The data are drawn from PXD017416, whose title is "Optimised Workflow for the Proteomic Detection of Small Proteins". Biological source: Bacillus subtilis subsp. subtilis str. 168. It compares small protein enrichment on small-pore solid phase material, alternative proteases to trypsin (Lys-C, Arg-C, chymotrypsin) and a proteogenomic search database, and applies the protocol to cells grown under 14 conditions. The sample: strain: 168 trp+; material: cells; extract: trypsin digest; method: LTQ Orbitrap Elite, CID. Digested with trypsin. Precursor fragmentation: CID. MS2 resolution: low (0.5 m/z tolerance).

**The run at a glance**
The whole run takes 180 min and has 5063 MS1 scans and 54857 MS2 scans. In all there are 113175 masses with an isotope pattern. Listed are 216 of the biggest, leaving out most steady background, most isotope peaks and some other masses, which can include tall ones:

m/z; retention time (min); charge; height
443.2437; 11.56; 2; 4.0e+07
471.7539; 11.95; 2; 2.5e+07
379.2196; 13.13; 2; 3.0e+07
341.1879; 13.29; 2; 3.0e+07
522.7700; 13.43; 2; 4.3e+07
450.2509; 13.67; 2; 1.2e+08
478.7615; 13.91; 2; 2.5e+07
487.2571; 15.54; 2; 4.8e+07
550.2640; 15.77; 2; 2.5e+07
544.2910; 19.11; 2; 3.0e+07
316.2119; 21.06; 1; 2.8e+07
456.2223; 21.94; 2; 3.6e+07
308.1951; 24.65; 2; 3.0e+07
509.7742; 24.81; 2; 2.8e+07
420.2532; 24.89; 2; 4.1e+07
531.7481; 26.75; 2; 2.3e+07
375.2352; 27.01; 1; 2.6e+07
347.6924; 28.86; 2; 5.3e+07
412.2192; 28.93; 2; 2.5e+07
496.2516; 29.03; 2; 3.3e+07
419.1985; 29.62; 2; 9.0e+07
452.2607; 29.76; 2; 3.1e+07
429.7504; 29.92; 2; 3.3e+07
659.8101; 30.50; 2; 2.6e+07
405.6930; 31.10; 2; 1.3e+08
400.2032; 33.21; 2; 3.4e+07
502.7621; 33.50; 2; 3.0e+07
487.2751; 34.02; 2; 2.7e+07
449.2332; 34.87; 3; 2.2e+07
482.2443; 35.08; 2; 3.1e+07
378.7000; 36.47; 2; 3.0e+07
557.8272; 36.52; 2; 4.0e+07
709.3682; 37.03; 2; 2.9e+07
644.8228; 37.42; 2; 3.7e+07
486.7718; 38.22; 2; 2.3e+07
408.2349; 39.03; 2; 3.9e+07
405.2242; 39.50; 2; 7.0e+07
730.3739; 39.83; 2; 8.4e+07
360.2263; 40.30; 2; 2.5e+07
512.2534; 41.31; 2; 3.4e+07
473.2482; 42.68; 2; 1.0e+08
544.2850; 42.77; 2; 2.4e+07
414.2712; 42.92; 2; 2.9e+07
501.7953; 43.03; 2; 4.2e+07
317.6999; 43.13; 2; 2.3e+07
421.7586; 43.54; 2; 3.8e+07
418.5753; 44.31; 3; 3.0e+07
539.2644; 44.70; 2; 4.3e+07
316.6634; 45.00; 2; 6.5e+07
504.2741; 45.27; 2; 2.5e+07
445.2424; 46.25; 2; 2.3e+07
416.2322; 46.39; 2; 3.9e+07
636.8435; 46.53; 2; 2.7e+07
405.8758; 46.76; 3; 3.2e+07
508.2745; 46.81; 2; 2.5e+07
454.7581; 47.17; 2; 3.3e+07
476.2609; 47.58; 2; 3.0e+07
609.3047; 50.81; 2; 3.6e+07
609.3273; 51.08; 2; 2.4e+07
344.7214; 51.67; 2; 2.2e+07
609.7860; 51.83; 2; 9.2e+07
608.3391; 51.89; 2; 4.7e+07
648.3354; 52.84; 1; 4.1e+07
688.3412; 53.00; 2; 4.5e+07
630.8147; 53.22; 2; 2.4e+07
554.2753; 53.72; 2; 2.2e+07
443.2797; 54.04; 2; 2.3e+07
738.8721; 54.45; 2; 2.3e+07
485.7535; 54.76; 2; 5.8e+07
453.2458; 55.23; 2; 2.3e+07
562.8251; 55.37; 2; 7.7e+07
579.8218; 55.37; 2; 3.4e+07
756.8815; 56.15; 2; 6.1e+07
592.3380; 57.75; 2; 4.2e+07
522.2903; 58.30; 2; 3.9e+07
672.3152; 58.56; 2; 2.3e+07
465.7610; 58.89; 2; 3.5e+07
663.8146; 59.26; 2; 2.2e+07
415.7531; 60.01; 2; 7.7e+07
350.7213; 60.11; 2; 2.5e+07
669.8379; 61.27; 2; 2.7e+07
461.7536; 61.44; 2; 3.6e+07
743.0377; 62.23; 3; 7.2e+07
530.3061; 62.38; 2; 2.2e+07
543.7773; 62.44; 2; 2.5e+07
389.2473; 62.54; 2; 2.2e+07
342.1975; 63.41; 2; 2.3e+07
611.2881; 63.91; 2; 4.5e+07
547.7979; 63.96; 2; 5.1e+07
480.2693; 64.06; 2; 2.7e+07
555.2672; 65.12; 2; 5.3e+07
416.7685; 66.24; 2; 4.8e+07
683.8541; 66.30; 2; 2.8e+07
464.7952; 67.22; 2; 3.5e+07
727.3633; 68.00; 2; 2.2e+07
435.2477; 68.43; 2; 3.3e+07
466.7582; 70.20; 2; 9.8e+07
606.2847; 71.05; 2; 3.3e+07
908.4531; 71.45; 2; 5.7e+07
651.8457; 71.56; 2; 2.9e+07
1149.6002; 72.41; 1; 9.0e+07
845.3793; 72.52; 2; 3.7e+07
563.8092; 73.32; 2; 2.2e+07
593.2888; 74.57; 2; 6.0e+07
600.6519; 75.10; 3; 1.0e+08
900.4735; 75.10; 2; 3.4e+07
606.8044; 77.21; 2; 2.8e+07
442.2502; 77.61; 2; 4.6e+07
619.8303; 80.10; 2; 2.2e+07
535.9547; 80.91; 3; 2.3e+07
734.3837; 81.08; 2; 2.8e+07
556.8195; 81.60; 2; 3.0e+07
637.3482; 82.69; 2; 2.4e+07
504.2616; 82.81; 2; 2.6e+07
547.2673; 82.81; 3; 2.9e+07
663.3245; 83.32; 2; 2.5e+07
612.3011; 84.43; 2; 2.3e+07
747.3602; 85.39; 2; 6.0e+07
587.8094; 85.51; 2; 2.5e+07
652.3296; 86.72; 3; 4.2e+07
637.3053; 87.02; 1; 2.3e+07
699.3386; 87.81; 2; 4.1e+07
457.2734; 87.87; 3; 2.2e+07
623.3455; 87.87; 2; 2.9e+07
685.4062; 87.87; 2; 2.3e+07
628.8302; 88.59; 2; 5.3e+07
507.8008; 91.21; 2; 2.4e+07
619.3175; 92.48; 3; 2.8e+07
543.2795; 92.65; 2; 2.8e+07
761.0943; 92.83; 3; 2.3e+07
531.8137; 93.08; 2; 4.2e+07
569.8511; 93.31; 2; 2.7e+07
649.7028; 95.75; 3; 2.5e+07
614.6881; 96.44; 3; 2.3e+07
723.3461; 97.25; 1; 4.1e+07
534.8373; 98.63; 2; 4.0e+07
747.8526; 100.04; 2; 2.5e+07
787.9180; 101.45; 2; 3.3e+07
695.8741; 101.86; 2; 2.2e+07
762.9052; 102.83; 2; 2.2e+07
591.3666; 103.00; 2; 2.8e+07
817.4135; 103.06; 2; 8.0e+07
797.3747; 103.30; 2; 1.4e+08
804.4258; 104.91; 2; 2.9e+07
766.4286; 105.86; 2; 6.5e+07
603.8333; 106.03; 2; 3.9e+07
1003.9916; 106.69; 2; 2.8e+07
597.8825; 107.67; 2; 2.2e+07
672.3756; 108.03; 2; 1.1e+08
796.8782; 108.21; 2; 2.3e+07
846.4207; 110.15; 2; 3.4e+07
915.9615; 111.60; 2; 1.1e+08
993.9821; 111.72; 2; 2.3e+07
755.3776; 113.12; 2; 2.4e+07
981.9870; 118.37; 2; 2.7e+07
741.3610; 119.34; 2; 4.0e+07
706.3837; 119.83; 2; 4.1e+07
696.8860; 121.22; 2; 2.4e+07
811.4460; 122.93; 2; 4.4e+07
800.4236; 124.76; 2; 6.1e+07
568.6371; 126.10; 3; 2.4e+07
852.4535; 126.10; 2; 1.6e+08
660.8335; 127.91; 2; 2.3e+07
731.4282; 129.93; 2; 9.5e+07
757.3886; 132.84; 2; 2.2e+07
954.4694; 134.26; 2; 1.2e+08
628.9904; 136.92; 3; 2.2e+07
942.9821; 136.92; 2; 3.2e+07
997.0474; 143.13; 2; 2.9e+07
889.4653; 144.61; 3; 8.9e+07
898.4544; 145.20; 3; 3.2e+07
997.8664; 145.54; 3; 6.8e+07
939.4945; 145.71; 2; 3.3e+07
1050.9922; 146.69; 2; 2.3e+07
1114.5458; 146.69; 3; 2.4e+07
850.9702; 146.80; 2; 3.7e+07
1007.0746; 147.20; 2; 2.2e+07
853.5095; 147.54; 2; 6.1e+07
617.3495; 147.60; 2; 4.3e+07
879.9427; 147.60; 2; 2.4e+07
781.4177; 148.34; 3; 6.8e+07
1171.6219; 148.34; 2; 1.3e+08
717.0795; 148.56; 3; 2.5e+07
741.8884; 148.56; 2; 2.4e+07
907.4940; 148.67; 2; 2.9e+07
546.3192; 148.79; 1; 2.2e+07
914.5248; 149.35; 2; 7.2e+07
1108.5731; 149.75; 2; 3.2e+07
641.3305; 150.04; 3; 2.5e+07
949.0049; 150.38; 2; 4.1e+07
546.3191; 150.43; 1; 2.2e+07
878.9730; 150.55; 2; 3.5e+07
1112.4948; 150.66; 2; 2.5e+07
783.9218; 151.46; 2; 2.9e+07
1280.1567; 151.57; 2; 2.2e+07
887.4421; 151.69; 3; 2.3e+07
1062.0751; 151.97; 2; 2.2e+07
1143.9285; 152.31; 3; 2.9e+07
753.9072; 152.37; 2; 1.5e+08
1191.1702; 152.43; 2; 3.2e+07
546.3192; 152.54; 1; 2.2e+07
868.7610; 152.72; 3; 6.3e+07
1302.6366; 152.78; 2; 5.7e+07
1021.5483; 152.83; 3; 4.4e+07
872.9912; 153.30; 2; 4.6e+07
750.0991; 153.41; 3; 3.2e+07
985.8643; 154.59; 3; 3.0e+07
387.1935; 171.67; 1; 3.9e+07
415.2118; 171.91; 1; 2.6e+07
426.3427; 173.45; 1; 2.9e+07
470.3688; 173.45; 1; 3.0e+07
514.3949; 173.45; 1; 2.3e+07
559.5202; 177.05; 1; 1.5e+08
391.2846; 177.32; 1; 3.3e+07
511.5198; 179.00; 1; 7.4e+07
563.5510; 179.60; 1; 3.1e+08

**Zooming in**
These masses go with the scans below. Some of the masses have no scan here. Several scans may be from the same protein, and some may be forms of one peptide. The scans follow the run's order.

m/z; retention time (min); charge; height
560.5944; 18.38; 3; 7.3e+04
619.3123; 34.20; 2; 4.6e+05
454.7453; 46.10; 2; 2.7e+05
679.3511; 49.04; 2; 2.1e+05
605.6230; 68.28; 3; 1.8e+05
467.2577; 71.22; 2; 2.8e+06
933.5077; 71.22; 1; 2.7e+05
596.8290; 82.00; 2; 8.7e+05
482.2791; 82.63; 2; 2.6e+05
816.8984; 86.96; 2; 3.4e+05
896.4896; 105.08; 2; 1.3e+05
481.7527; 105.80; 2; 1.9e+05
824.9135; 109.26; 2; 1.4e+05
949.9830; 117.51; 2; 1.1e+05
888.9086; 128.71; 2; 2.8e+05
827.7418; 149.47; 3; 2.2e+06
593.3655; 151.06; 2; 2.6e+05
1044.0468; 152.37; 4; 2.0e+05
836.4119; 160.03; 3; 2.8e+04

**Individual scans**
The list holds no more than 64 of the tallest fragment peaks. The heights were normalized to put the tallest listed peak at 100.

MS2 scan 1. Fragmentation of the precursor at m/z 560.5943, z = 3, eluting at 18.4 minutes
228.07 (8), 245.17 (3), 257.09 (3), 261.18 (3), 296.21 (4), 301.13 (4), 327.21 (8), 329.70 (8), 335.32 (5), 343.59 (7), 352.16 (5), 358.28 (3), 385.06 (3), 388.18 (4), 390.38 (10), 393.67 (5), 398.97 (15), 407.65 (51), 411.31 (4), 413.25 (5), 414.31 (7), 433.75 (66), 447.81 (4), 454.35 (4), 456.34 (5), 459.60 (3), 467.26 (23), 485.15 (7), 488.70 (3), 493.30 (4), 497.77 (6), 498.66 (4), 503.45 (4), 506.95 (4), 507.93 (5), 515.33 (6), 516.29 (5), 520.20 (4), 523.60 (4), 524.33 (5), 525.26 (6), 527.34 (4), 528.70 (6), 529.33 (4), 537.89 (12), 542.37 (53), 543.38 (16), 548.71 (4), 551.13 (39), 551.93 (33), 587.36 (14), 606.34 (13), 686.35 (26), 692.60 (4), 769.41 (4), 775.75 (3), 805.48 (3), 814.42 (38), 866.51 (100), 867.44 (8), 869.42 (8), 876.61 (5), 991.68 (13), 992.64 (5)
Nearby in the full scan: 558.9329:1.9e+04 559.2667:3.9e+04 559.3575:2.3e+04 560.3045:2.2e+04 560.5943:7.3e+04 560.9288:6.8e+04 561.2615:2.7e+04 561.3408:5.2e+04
Top candidate: KPNSC(cam)VQPYGEDASK
Posterior probability: 90%
Ions assigned: y6 at 606.34; y7 at 769.41; y8 at 866.51; y8 2+ at 433.75; y9 2+ at 497.77; b5 at 587.36; b6 at 686.35; b7 at 814.42; b7 2+ at 407.65; b8 2+ at 456.34; b9 2+ at 537.89; b7-H2O 2+ at 398.97; y8 isotope at 867.44

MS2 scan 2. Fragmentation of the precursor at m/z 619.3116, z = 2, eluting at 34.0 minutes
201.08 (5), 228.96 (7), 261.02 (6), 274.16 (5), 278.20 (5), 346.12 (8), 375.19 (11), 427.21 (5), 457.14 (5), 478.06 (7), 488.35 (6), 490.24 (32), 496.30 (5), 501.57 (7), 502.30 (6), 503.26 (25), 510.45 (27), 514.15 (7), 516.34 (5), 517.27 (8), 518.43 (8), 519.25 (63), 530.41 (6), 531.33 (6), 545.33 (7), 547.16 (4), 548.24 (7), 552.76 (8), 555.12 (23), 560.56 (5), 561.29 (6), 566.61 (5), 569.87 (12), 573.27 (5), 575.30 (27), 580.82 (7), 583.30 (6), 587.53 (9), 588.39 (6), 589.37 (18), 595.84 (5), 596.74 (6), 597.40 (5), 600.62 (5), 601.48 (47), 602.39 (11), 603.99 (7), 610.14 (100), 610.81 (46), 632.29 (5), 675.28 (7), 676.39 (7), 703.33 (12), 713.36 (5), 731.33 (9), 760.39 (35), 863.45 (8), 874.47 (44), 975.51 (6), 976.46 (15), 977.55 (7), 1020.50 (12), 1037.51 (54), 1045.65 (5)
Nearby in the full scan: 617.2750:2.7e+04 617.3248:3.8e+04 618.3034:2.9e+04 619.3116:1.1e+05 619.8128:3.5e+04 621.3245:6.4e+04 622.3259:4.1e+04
Top candidate: VTYNGNVDTVR
Posterior probability: 99%
Ions assigned: y2 at 274.16; y3 at 375.19; y4 at 490.24; y5 at 589.37; y6 at 703.33; y7 at 760.39; y8 at 874.47; y9 at 1037.51; y9 2+ at 519.25; y10 2+ at 569.87; b2 at 201.08; b8 at 863.45; y9-NH3 at 1020.50; y9-H2O 2+ at 510.45; b3-H2O at 346.12; b5-H2O at 517.27; b6-NH3 at 632.29; b7-NH3 at 731.33; precursor-H2O 2+ at 610.14

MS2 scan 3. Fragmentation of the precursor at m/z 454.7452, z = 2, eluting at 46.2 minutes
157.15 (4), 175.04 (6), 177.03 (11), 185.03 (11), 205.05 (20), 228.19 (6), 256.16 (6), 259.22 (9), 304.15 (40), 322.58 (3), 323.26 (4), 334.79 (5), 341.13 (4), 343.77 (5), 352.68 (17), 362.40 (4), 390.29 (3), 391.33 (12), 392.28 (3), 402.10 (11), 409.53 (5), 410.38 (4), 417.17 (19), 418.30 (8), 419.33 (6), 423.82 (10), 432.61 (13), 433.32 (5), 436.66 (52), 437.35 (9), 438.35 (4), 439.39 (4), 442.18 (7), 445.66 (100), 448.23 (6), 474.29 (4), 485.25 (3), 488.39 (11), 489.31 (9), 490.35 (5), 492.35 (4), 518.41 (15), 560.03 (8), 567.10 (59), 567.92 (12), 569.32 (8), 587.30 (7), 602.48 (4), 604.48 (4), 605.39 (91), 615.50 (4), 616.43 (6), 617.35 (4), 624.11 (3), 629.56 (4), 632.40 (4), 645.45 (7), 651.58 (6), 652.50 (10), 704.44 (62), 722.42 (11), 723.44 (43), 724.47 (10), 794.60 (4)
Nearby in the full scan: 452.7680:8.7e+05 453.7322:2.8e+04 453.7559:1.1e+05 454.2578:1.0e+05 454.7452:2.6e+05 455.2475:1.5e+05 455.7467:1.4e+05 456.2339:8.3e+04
Top candidate: GFVSTIER
Posterior probability: 98%
Ions assigned: y1 at 175.04; y3 at 417.17; y4 at 518.41; y5 at 605.39; y6 at 704.44; y6 2+ at 352.68; b2 at 205.05; b4 at 391.33; b5 at 492.35; y1-H2O at 157.15; b5-H2O at 474.29; a2 at 177.03; y2 or b3 at 304.15; precursor-H2O 2+ at 445.66; b4 isotope at 392.28

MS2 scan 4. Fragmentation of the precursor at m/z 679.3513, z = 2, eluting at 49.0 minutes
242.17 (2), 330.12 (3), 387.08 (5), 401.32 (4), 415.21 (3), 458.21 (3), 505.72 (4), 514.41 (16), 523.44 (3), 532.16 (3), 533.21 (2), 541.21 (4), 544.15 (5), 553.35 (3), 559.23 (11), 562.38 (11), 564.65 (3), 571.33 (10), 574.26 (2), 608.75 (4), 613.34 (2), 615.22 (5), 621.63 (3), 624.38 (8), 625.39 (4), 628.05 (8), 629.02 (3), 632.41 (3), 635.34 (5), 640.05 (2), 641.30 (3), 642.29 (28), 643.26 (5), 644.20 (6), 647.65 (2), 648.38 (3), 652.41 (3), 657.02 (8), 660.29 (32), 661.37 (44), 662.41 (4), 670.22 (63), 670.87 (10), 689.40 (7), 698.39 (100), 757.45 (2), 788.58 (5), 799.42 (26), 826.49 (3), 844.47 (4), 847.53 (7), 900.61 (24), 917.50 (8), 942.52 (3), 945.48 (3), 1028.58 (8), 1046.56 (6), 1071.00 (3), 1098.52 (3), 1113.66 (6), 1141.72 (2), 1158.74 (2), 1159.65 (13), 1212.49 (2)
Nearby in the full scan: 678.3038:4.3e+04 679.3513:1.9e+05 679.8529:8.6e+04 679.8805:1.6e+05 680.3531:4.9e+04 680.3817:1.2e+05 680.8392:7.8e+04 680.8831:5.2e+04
Top candidate: SELQTTPSPEIR
Posterior probability: 99%
Ions assigned: y4 at 514.41; y6 at 698.39; y7 at 799.42; y8 at 900.61; y9 at 1028.58; y10 at 1141.72; y10 2+ at 571.33; b3 at 330.12; b4 at 458.21; b5 at 559.23; b6 at 660.29; b7 at 757.45; b8 at 844.47; y10-H2O 2+ at 562.38; b5-H2O at 541.21; b6-H2O at 642.29; b8-H2O at 826.49; precursor-H2O 2+ at 670.22

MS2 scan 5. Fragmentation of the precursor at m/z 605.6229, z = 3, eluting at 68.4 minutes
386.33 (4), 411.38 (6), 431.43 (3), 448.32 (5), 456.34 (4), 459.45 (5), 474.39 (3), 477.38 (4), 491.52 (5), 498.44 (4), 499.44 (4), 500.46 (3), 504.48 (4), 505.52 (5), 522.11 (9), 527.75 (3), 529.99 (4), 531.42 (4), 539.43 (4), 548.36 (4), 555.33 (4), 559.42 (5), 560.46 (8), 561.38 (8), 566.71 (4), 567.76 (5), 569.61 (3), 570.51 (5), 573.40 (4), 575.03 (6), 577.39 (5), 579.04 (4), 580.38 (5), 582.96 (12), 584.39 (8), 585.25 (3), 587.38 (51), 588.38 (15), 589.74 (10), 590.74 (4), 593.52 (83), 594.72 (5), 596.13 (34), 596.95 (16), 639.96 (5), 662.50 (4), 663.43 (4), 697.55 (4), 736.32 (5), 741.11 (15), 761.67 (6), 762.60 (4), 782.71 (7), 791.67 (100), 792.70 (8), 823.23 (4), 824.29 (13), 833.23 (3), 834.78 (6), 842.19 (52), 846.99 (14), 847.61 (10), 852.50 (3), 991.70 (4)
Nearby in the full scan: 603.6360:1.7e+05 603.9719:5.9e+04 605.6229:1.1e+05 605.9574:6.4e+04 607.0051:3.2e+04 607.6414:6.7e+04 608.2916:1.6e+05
Top candidate: unknown

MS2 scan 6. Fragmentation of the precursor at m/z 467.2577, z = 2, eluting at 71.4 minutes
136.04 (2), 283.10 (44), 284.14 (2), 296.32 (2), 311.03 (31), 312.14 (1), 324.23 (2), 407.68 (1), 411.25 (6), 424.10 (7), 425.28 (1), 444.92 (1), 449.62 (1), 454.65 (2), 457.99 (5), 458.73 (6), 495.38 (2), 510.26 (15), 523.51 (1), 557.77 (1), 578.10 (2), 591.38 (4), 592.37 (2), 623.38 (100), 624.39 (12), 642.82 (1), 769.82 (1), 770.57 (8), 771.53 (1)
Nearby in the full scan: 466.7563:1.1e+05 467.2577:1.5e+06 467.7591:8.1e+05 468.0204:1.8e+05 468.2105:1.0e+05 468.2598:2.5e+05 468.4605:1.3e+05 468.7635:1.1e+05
Top candidate: YFLVTYK
Posterior probability: 99%
Ions assigned: y3 at 411.25; y4 at 510.26; y5 at 623.38; y6 at 770.57; b2 at 311.03; b3 at 424.10; a2 at 283.10; b3 isotope at 425.28; y6 isotope at 771.53

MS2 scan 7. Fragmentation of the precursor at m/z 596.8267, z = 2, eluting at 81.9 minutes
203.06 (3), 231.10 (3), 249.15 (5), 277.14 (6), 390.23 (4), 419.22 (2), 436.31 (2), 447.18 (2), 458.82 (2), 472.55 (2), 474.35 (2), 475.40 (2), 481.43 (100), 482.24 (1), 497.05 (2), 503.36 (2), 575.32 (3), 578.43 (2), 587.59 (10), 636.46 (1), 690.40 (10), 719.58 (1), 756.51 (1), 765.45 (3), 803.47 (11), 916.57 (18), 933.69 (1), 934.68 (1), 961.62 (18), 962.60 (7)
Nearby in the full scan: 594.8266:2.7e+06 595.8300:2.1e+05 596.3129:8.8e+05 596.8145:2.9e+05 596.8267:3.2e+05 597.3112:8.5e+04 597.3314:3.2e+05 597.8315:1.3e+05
Top candidate: YLLIDTPETK
Posterior probability: 99%
Ions assigned: y4 at 474.35; y5 at 575.32; y6 at 690.40; y7 at 803.47; y8 at 916.57; b2 at 277.14; b3 at 390.23; b4 at 503.36; y2-NH3 at 231.10; a2 at 249.15; precursor-H2O 2+ at 587.59

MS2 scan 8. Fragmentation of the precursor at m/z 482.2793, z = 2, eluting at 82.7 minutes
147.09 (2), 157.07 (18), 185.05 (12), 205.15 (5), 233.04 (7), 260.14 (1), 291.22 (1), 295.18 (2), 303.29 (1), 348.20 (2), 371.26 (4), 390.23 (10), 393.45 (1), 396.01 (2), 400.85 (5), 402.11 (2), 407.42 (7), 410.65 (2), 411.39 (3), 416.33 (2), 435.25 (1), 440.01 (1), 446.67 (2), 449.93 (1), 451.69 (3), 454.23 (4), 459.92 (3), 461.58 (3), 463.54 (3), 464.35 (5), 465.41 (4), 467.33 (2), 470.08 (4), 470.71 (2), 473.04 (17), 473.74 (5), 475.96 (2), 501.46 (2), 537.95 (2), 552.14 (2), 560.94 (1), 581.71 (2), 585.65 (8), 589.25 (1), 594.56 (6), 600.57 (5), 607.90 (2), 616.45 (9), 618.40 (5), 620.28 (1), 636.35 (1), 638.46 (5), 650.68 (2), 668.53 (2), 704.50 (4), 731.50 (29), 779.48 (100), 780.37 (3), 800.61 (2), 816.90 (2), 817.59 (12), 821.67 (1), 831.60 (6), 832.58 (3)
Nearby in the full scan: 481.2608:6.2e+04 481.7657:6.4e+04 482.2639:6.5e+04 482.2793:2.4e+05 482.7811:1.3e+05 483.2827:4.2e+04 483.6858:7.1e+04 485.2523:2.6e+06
Top candidate: AIYDQLIK
Posterior probability: 99%
Ions assigned: y4 at 501.46; y5 at 616.45; y6 at 779.48; y6 2+ at 390.23; b2 at 185.05; b6 at 704.50; b7 at 817.59; a2 at 157.07; y6 isotope at 780.37

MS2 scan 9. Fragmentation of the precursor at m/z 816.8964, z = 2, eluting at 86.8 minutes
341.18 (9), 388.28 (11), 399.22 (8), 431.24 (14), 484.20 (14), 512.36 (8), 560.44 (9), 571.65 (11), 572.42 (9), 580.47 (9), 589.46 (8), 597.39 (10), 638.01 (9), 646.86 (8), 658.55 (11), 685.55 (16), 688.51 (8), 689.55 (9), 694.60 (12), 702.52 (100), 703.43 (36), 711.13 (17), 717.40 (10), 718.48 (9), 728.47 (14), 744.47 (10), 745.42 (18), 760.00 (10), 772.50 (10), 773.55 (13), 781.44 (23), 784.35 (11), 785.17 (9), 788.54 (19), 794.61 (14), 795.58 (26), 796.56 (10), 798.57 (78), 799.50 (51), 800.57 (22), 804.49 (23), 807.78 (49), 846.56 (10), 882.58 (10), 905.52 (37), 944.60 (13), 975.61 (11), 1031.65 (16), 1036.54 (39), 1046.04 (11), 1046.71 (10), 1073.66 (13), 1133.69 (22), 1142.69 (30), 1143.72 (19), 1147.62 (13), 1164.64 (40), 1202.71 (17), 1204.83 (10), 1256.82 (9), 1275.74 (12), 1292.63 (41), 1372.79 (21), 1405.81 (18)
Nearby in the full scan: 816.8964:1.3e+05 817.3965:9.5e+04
Top candidate: (cam)-GLIQQMTDEEGLNK
Posterior probability: 50%
Ions assigned: y4 at 431.24; y5 at 560.44; y6 at 689.55; y7 at 804.49; y8 at 905.52; y9 at 1036.54; y10 at 1164.64; y11 at 1292.63; y11 2+ at 646.86; y12 at 1405.81; y13 2+ at 760.00; b5 at 597.39; b6 at 728.47; b8 at 944.60; b9 at 1073.66; b10 at 1202.71; b12 at 1372.79; y10-NH3 at 1147.62; b5-NH3 at 580.47; precursor-H2O 2+ at 807.78

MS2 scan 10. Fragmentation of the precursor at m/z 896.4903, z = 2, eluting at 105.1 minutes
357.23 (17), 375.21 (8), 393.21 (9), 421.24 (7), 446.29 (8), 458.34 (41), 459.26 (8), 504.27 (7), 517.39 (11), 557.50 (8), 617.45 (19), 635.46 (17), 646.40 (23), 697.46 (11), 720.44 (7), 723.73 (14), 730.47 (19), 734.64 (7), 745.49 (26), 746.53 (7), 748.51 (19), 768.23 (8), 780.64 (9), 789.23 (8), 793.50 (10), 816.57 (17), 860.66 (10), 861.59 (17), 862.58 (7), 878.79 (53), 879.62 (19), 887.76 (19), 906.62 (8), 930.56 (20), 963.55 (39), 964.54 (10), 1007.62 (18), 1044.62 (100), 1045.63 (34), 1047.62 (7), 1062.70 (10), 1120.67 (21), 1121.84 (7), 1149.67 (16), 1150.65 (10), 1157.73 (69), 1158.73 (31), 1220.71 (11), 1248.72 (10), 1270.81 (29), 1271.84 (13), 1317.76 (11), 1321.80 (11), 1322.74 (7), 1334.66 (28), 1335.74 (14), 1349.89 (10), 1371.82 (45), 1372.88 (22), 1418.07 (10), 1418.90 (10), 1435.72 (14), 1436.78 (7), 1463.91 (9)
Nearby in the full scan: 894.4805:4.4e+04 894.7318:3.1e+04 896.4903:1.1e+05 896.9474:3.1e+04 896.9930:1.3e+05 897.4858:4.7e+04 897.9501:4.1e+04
Top candidate: YSGITLINNAGMVTPIK
Posterior probability: 99%
Ions assigned: y3 at 357.23; y4 at 458.34; y5 at 557.50; y7 at 745.49; y8 at 816.57; y9 at 930.56; y10 at 1044.62; y11 at 1157.73; y12 at 1270.81; y13 at 1371.82; b4 at 421.24; b6 at 635.46; b7 at 748.51; b8 at 862.58; b10 at 1047.62; b13 at 1334.66; b14 at 1435.72; b5-H2O at 504.27; b6-H2O at 617.45; b7-H2O at 730.47; b13-NH3 at 1317.76; a4 at 393.21; a7 at 720.44; precursor-H2O 2+ at 887.76; y4 isotope at 459.26; y7 isotope at 746.53; y10 isotope at 1045.63; y11 isotope at 1158.73; y12 isotope at 1271.84; b13 isotope at 1335.74; y13 isotope at 1372.88; b14 isotope at 1436.78

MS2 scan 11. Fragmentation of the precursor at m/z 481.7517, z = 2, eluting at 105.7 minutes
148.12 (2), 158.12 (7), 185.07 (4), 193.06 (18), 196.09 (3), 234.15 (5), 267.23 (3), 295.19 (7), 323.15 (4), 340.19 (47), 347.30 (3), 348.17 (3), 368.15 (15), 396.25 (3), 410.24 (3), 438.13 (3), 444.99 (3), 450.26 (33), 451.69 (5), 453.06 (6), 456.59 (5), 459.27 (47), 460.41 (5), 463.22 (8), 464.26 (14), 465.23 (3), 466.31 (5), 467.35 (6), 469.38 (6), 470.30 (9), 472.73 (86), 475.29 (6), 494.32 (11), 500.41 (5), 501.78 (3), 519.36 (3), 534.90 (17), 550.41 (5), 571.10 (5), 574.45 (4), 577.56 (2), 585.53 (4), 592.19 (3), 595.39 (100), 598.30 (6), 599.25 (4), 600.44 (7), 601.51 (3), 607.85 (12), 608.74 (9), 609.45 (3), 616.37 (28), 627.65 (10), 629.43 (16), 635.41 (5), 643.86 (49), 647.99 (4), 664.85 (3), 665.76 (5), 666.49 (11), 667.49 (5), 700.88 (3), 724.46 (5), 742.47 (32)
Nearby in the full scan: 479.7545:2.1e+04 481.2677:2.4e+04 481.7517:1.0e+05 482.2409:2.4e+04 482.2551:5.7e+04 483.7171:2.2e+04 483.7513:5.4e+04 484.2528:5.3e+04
Top candidate: (cam)-YFTFLSK
Posterior probability: 85%
Ions assigned: y2 at 234.15; y3 at 347.30; y4 at 494.32; y5 at 595.39; y6 at 742.47; b2 at 368.15; b3 at 469.38; b4 at 616.37; y6-H2O at 724.46; b4-H2O at 598.30; a1 at 193.06; a2 at 340.19; precursor-H2O 2+ at 472.73

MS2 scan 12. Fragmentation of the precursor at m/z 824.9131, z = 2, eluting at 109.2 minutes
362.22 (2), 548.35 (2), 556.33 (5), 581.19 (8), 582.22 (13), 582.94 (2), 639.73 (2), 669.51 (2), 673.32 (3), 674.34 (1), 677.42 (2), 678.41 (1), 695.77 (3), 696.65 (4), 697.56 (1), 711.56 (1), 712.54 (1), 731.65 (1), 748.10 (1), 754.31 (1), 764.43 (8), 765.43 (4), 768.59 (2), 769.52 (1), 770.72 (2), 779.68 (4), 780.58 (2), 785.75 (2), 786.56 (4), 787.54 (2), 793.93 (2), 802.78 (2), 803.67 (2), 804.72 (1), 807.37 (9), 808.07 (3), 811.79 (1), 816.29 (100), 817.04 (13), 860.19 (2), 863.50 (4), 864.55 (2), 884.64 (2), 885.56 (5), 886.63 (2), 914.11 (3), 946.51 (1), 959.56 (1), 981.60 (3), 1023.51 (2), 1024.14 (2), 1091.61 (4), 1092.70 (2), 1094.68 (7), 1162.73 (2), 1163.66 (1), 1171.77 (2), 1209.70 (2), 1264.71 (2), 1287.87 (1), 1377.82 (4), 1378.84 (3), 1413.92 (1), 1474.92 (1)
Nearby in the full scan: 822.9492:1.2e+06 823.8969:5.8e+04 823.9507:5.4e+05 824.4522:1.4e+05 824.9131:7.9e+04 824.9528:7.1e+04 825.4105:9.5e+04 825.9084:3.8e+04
Top candidate: (cam)-TLNTADIVSEWSQK
Posterior probability: 70%
Ions assigned: y4 at 548.35; y5 at 677.42; y6 at 764.43; y7 at 863.50; y9 at 1091.61; y10 at 1162.73; y10 2+ at 582.22; y12 at 1377.82; b6 at 673.32; b7 at 786.56; b8 at 885.56; b7-H2O at 768.59; precursor-H2O 2+ at 816.29; b6 isotope at 674.34; y6 isotope at 765.43; b7 isotope at 787.54; y7 isotope at 864.55; b8 isotope at 886.63; y9 isotope at 1092.70; y10 isotope at 1163.66; y12 isotope at 1378.84

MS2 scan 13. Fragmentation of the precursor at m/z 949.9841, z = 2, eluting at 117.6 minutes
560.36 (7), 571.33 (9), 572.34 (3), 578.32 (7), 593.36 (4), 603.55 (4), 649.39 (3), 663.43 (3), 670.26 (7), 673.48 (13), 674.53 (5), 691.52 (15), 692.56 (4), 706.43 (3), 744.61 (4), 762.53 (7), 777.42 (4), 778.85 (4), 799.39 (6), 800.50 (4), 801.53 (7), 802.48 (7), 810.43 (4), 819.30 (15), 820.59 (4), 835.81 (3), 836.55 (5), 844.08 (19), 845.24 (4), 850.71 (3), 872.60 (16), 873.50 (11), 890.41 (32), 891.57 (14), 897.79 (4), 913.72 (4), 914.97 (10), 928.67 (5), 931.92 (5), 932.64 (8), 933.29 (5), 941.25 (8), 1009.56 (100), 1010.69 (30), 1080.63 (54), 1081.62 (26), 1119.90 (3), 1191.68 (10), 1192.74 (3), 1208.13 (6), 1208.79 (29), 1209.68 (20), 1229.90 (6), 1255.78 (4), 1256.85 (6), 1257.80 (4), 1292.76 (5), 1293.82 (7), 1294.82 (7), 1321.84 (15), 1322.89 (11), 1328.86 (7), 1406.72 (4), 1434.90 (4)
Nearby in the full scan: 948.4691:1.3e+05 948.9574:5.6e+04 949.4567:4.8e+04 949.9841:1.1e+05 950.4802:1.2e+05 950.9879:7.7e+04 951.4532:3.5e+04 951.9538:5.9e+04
Top candidate: TYAELLQAPLEVC(cam)YTK
Posterior probability: 99%
Ions assigned: y4 at 571.33; y5 at 670.26; y6 at 799.39; y8 at 1009.56; y9 at 1080.63; y10 at 1208.79; y11 at 1321.84; y12 at 1434.90; b5 at 578.32; b6 at 691.52; b7 at 819.30; b8 at 890.41; b11 at 1229.90; b12 at 1328.86; y10-NH3 at 1191.68; b5-H2O at 560.36; b6-H2O at 673.48; b7-H2O at 801.53; b7-NH3 at 802.48; b8-H2O at 872.60; a6 at 663.43; y4 isotope at 572.34; b6-H2O isotope at 674.53; b6 isotope at 692.56; y6 isotope at 800.50; b8 isotope at 891.57; y8 isotope at 1010.69; y9 isotope at 1081.62; y10-NH3 isotope at 1192.74; y10 isotope at 1209.68; y11 isotope at 1322.89

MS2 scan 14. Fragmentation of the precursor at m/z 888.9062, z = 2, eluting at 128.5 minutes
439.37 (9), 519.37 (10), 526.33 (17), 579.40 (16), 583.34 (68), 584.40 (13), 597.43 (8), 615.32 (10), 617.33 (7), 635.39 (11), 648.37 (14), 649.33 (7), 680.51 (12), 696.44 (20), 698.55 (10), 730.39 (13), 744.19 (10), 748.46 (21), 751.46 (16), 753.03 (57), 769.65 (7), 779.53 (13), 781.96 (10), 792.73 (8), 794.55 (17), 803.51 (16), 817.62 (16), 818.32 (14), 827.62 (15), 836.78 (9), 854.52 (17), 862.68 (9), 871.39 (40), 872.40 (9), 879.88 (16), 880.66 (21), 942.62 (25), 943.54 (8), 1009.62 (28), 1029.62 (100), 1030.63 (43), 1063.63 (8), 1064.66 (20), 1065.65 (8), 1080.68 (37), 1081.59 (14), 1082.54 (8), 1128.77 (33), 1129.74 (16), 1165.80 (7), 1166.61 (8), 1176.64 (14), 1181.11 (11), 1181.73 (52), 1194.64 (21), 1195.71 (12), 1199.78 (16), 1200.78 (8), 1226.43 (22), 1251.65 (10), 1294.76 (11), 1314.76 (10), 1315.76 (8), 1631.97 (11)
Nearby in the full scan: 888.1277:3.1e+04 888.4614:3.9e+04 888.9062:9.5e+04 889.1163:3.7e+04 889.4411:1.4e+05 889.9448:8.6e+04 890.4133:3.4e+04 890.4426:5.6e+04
Top candidate: IDSFDAVSDMIGSTYR
Posterior probability: 99%
Ions assigned: y3 at 439.37; y4 at 526.33; y5 at 583.34; y6 at 696.44; y7 at 827.62; y8 at 942.62; y9 at 1029.62; y10 at 1128.77; y11 at 1199.78; y12 at 1314.76; b7 at 748.46; b11 at 1194.64; b12 at 1251.65; b7-H2O at 730.39; b10-H2O at 1063.63; b11-H2O at 1176.64; a11 at 1166.61; precursor-H2O 2+ at 879.88; y5 isotope at 584.40; y8 isotope at 943.54; y9 isotope at 1030.63; y10 isotope at 1129.74; b11 isotope at 1195.71; y11 isotope at 1200.78; y12 isotope at 1315.76

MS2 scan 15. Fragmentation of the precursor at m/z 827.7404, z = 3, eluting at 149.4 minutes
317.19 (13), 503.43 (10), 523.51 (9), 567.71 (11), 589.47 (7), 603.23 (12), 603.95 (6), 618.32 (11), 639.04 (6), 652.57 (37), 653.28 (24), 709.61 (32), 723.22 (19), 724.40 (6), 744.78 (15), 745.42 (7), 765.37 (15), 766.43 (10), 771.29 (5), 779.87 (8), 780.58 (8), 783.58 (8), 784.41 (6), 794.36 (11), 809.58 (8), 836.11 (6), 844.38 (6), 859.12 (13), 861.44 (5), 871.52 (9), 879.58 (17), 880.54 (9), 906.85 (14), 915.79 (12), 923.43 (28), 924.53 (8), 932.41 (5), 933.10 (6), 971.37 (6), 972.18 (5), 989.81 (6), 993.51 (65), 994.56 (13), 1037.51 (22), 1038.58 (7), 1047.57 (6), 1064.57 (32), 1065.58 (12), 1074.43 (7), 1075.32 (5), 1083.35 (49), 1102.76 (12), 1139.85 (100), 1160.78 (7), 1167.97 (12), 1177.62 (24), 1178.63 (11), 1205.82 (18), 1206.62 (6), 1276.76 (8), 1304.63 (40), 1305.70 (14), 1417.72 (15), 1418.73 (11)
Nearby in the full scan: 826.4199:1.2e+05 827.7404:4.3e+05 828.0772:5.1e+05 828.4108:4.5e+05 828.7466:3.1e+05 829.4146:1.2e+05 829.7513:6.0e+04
Top candidate: FLDFEAAENPAVIANNFDWIGK
Posterior probability: 99%
Ions assigned: y3 at 317.19; y4 at 503.43; y5 at 618.32; y6 at 765.37; y7 at 879.58; y8 at 993.51; y9 at 1064.57; y10 at 1177.62; y10 2+ at 589.47; y11 at 1276.76; y11 2+ at 639.04; y14 2+ at 779.87; y15 2+ at 844.38; y17 2+ at 915.79; b7 at 794.36; b8 at 923.43; b9 at 1037.51; b11 2+ at 603.23; b12 at 1304.63; b12 2+ at 652.57; b13 at 1417.72; b13 2+ at 709.61; b14 2+ at 744.78; b16 2+ at 859.12; b17 2+ at 932.41; b19 2+ at 1083.35; b20 2+ at 1139.85; y7-H2O at 861.44; y9-NH3 at 1047.57; y13 2+ or b6 at 723.22; b21 2+ or y21 2+ at 1167.97; y7 isotope at 880.54; b8 isotope at 924.53; y8 isotope at 994.56; b9 isotope at 1038.58; y9 isotope at 1065.58; y10 isotope at 1178.63; b12 isotope at 1305.70; b13 isotope at 1418.73

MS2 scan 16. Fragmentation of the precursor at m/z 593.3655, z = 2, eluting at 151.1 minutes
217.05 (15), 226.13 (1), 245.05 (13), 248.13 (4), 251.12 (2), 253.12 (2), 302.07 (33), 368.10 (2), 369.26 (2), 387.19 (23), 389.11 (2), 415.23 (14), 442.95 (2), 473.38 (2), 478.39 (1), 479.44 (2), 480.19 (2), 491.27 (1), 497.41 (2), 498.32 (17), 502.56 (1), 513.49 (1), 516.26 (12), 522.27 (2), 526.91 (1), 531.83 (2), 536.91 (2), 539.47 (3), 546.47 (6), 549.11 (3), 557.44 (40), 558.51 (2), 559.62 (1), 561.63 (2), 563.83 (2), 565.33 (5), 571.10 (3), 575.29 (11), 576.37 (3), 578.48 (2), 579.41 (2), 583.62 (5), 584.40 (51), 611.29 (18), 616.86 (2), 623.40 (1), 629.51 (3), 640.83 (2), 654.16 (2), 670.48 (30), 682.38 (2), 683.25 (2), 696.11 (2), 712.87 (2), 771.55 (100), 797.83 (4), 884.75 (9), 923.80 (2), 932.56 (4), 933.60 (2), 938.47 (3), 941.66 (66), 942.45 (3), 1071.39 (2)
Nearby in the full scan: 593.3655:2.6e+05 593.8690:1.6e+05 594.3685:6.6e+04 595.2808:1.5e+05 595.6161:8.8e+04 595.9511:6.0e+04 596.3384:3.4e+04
Top candidate: (+26)-AFGLTIPLVTK
Posterior probability: 80%
Ions assigned: y2 at 248.13; y5 at 557.44; y6 at 670.48; y7 at 771.55; y8 at 884.75; y9 at 941.66; b2 at 245.05; b3 at 302.07; b4 at 415.23; b5 at 516.26; b6 at 629.51; b9 at 938.47; y5-H2O at 539.47; y9-H2O at 923.80; b5-H2O at 498.32; b6-H2O at 611.29; a2 at 217.05; a4 at 387.19; precursor-H2O 2+ at 584.40; y5 isotope at 558.51

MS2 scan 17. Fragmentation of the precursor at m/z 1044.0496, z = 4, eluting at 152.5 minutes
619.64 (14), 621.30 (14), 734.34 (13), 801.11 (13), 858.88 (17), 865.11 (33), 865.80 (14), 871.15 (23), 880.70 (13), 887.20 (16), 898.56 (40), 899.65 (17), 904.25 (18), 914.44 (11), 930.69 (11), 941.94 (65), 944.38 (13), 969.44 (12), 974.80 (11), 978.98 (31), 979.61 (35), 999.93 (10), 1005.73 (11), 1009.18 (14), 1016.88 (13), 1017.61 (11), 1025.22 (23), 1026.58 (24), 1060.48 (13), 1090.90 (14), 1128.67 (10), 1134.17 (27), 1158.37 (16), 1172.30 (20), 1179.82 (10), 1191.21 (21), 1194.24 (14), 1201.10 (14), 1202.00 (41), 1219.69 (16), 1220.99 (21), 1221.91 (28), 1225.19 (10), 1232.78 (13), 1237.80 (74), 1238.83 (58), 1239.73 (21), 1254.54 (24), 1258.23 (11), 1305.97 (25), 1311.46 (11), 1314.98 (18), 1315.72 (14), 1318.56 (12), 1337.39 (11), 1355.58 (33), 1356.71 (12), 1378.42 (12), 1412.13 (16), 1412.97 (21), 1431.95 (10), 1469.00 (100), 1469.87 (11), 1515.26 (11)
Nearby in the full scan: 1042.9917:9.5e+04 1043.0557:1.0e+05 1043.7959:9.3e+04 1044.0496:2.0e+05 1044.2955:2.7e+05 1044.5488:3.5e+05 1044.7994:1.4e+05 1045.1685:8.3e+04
Top candidate: LVEALTEIAQQMSEQDVTHQQ(deam)TEVLLPEIPLLAMTPR
Posterior probability: 15%
Also possible: LVEALTEIAQQMSEQDVTHQQTEVLLPEIPLLAMTPR as its M+1 isotope (confidence 15%); LVEALTEIAQQMSEQDVTHQ(deam)QTEVLLPEIPLLAMTPR (confidence 10%); LVEALTEIAQQMSEQ(deam)DVTHQQTEVLLPEIPLLAMTPR (confidence 10%)
Deamidation and a 13C precursor both add about 1 Da.
Ions assigned, taking the likeliest candidate: y8 at 898.56; y11 at 1237.80; y21 2+ at 1194.24; y23 2+ at 1315.72; y33 3+ at 1254.54; b21 2+ at 1191.21; b24 2+ at 1355.58; b25 2+ at 1412.13; b26 2+ at 1469.00; y11-H2O at 1219.69; b22-H2O 2+ at 1232.78; y8 isotope at 899.65; y11 isotope at 1238.83

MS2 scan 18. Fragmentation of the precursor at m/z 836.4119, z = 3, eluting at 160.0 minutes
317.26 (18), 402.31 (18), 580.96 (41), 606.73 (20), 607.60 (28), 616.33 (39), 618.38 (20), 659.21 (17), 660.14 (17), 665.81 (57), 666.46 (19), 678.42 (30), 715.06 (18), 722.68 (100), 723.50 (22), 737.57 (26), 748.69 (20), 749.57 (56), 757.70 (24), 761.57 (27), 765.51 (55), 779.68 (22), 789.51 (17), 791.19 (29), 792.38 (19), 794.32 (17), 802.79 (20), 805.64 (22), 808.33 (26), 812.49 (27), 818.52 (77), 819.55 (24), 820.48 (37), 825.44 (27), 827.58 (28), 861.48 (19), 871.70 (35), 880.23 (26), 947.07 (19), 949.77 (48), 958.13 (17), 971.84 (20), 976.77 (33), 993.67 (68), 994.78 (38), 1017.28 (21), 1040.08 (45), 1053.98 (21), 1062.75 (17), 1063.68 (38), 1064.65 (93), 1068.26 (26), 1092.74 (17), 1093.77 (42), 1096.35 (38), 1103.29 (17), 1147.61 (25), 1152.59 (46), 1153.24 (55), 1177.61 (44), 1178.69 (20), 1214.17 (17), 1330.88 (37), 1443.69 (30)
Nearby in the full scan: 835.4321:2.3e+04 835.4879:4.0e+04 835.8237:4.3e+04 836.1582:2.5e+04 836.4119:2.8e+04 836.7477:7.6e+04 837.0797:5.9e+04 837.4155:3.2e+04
Relative to scan 15, this peptide measures about 26.01 Da heavier. The peaks in common include that scan's y3, y5, y6, y8, y9 and y10. Moved by the same mass, divided by the ion's charge: scan 15's b7 to 820.48, b8 to 949.77, b9 to 1063.68, b11 2+ to 616.33, b12 to 1330.88.
Top candidate: (+26)-FLDFEAAENPAVIANNFDWIGK
Posterior probability: 85%
Ions assigned: y3 at 317.26; y5 at 618.38; y6 at 765.51; y8 at 993.67; y9 at 1064.65; y10 at 1177.61; y16 2+ at 880.23; y19 2+ at 1053.98; b3 at 402.31; b5 at 678.42; b6 at 749.57; b7 at 820.48; b8 at 949.77; b9 at 1063.68; b11 2+ at 616.33; b12 at 1330.88; b12 2+ at 665.81; b13 at 1443.69; b13 2+ at 722.68; b19 2+ at 1096.35; b20 2+ at 1152.59; y7-H2O at 861.48; b11-H2O 2+ at 607.60; y8 isotope at 994.78; y10 isotope at 1178.69

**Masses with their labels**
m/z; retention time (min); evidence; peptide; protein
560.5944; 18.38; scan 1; KPNSC(cam)VQPYGEDASK; yokF (or a close relative)
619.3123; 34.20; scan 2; VTYNGNVDTVR; yokF
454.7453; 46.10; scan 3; GFVSTIER; ytoI
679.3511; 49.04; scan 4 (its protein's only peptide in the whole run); SELQTTPSPEIR; appC (rests on one peptide)
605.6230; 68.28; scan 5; unlabelled; -
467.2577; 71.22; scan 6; YFLVTYK; tyrS1
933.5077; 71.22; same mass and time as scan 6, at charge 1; YFLVTYK; tyrS1
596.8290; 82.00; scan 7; YLLIDTPETK; yokF
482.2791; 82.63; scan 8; AIYDQLIK; ytoI
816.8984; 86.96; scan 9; (cam)-GLIQQMTDEEGLNK (uncertain); tyrS1, if the peptide is right
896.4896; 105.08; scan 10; YSGITLINNAGMVTPIK; yueD
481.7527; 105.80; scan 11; (cam)-YFTFLSK; tyrS1
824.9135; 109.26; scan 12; (cam)-TLNTADIVSEWSQK (uncertain); tyrS1, if the peptide is right
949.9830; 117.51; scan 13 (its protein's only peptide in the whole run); TYAELLQAPLEVC(cam)YTK; flhF (rests on one peptide)
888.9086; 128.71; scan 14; IDSFDAVSDMIGSTYR; gntK
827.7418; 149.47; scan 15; FLDFEAAENPAVIANNFDWIGK; tyrS1
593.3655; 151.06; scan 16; (+26)-AFGLTIPLVTK (uncertain); tyrS1, if the peptide is right
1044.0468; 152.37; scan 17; LVEALTEIAQQMSEQDVTHQQ(deam)TEVLLPEIPLLAMTPR (only a guess); speA, if the peptide is right
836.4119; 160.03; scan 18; (+26)-FLDFEAAENPAVIANNFDWIGK; tyrS1

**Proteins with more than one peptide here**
- Scans 1, 2 and 7: 3 peptides of SPbeta prophage-derived endonuclease YokF (yokF, O32001). These scans cover residues 83-118 of its 296 residues. 1 of the peptides could also come from a close relative.
- Scans 3 and 8: 2 peptides of Uncharacterized protein YtoI (ytoI, O34921). These scans cover residues 48-55 and 178-185 of its 439 residues.
- Scans 6, 11, 15 and 18: 3 peptides of Tyrosine--tRNA ligase 1 (tyrS1, P22326). These scans cover residues 109-130, 271-277 and 416-422 of its 422 residues. Scans 9, 12 and 16 may belong here too.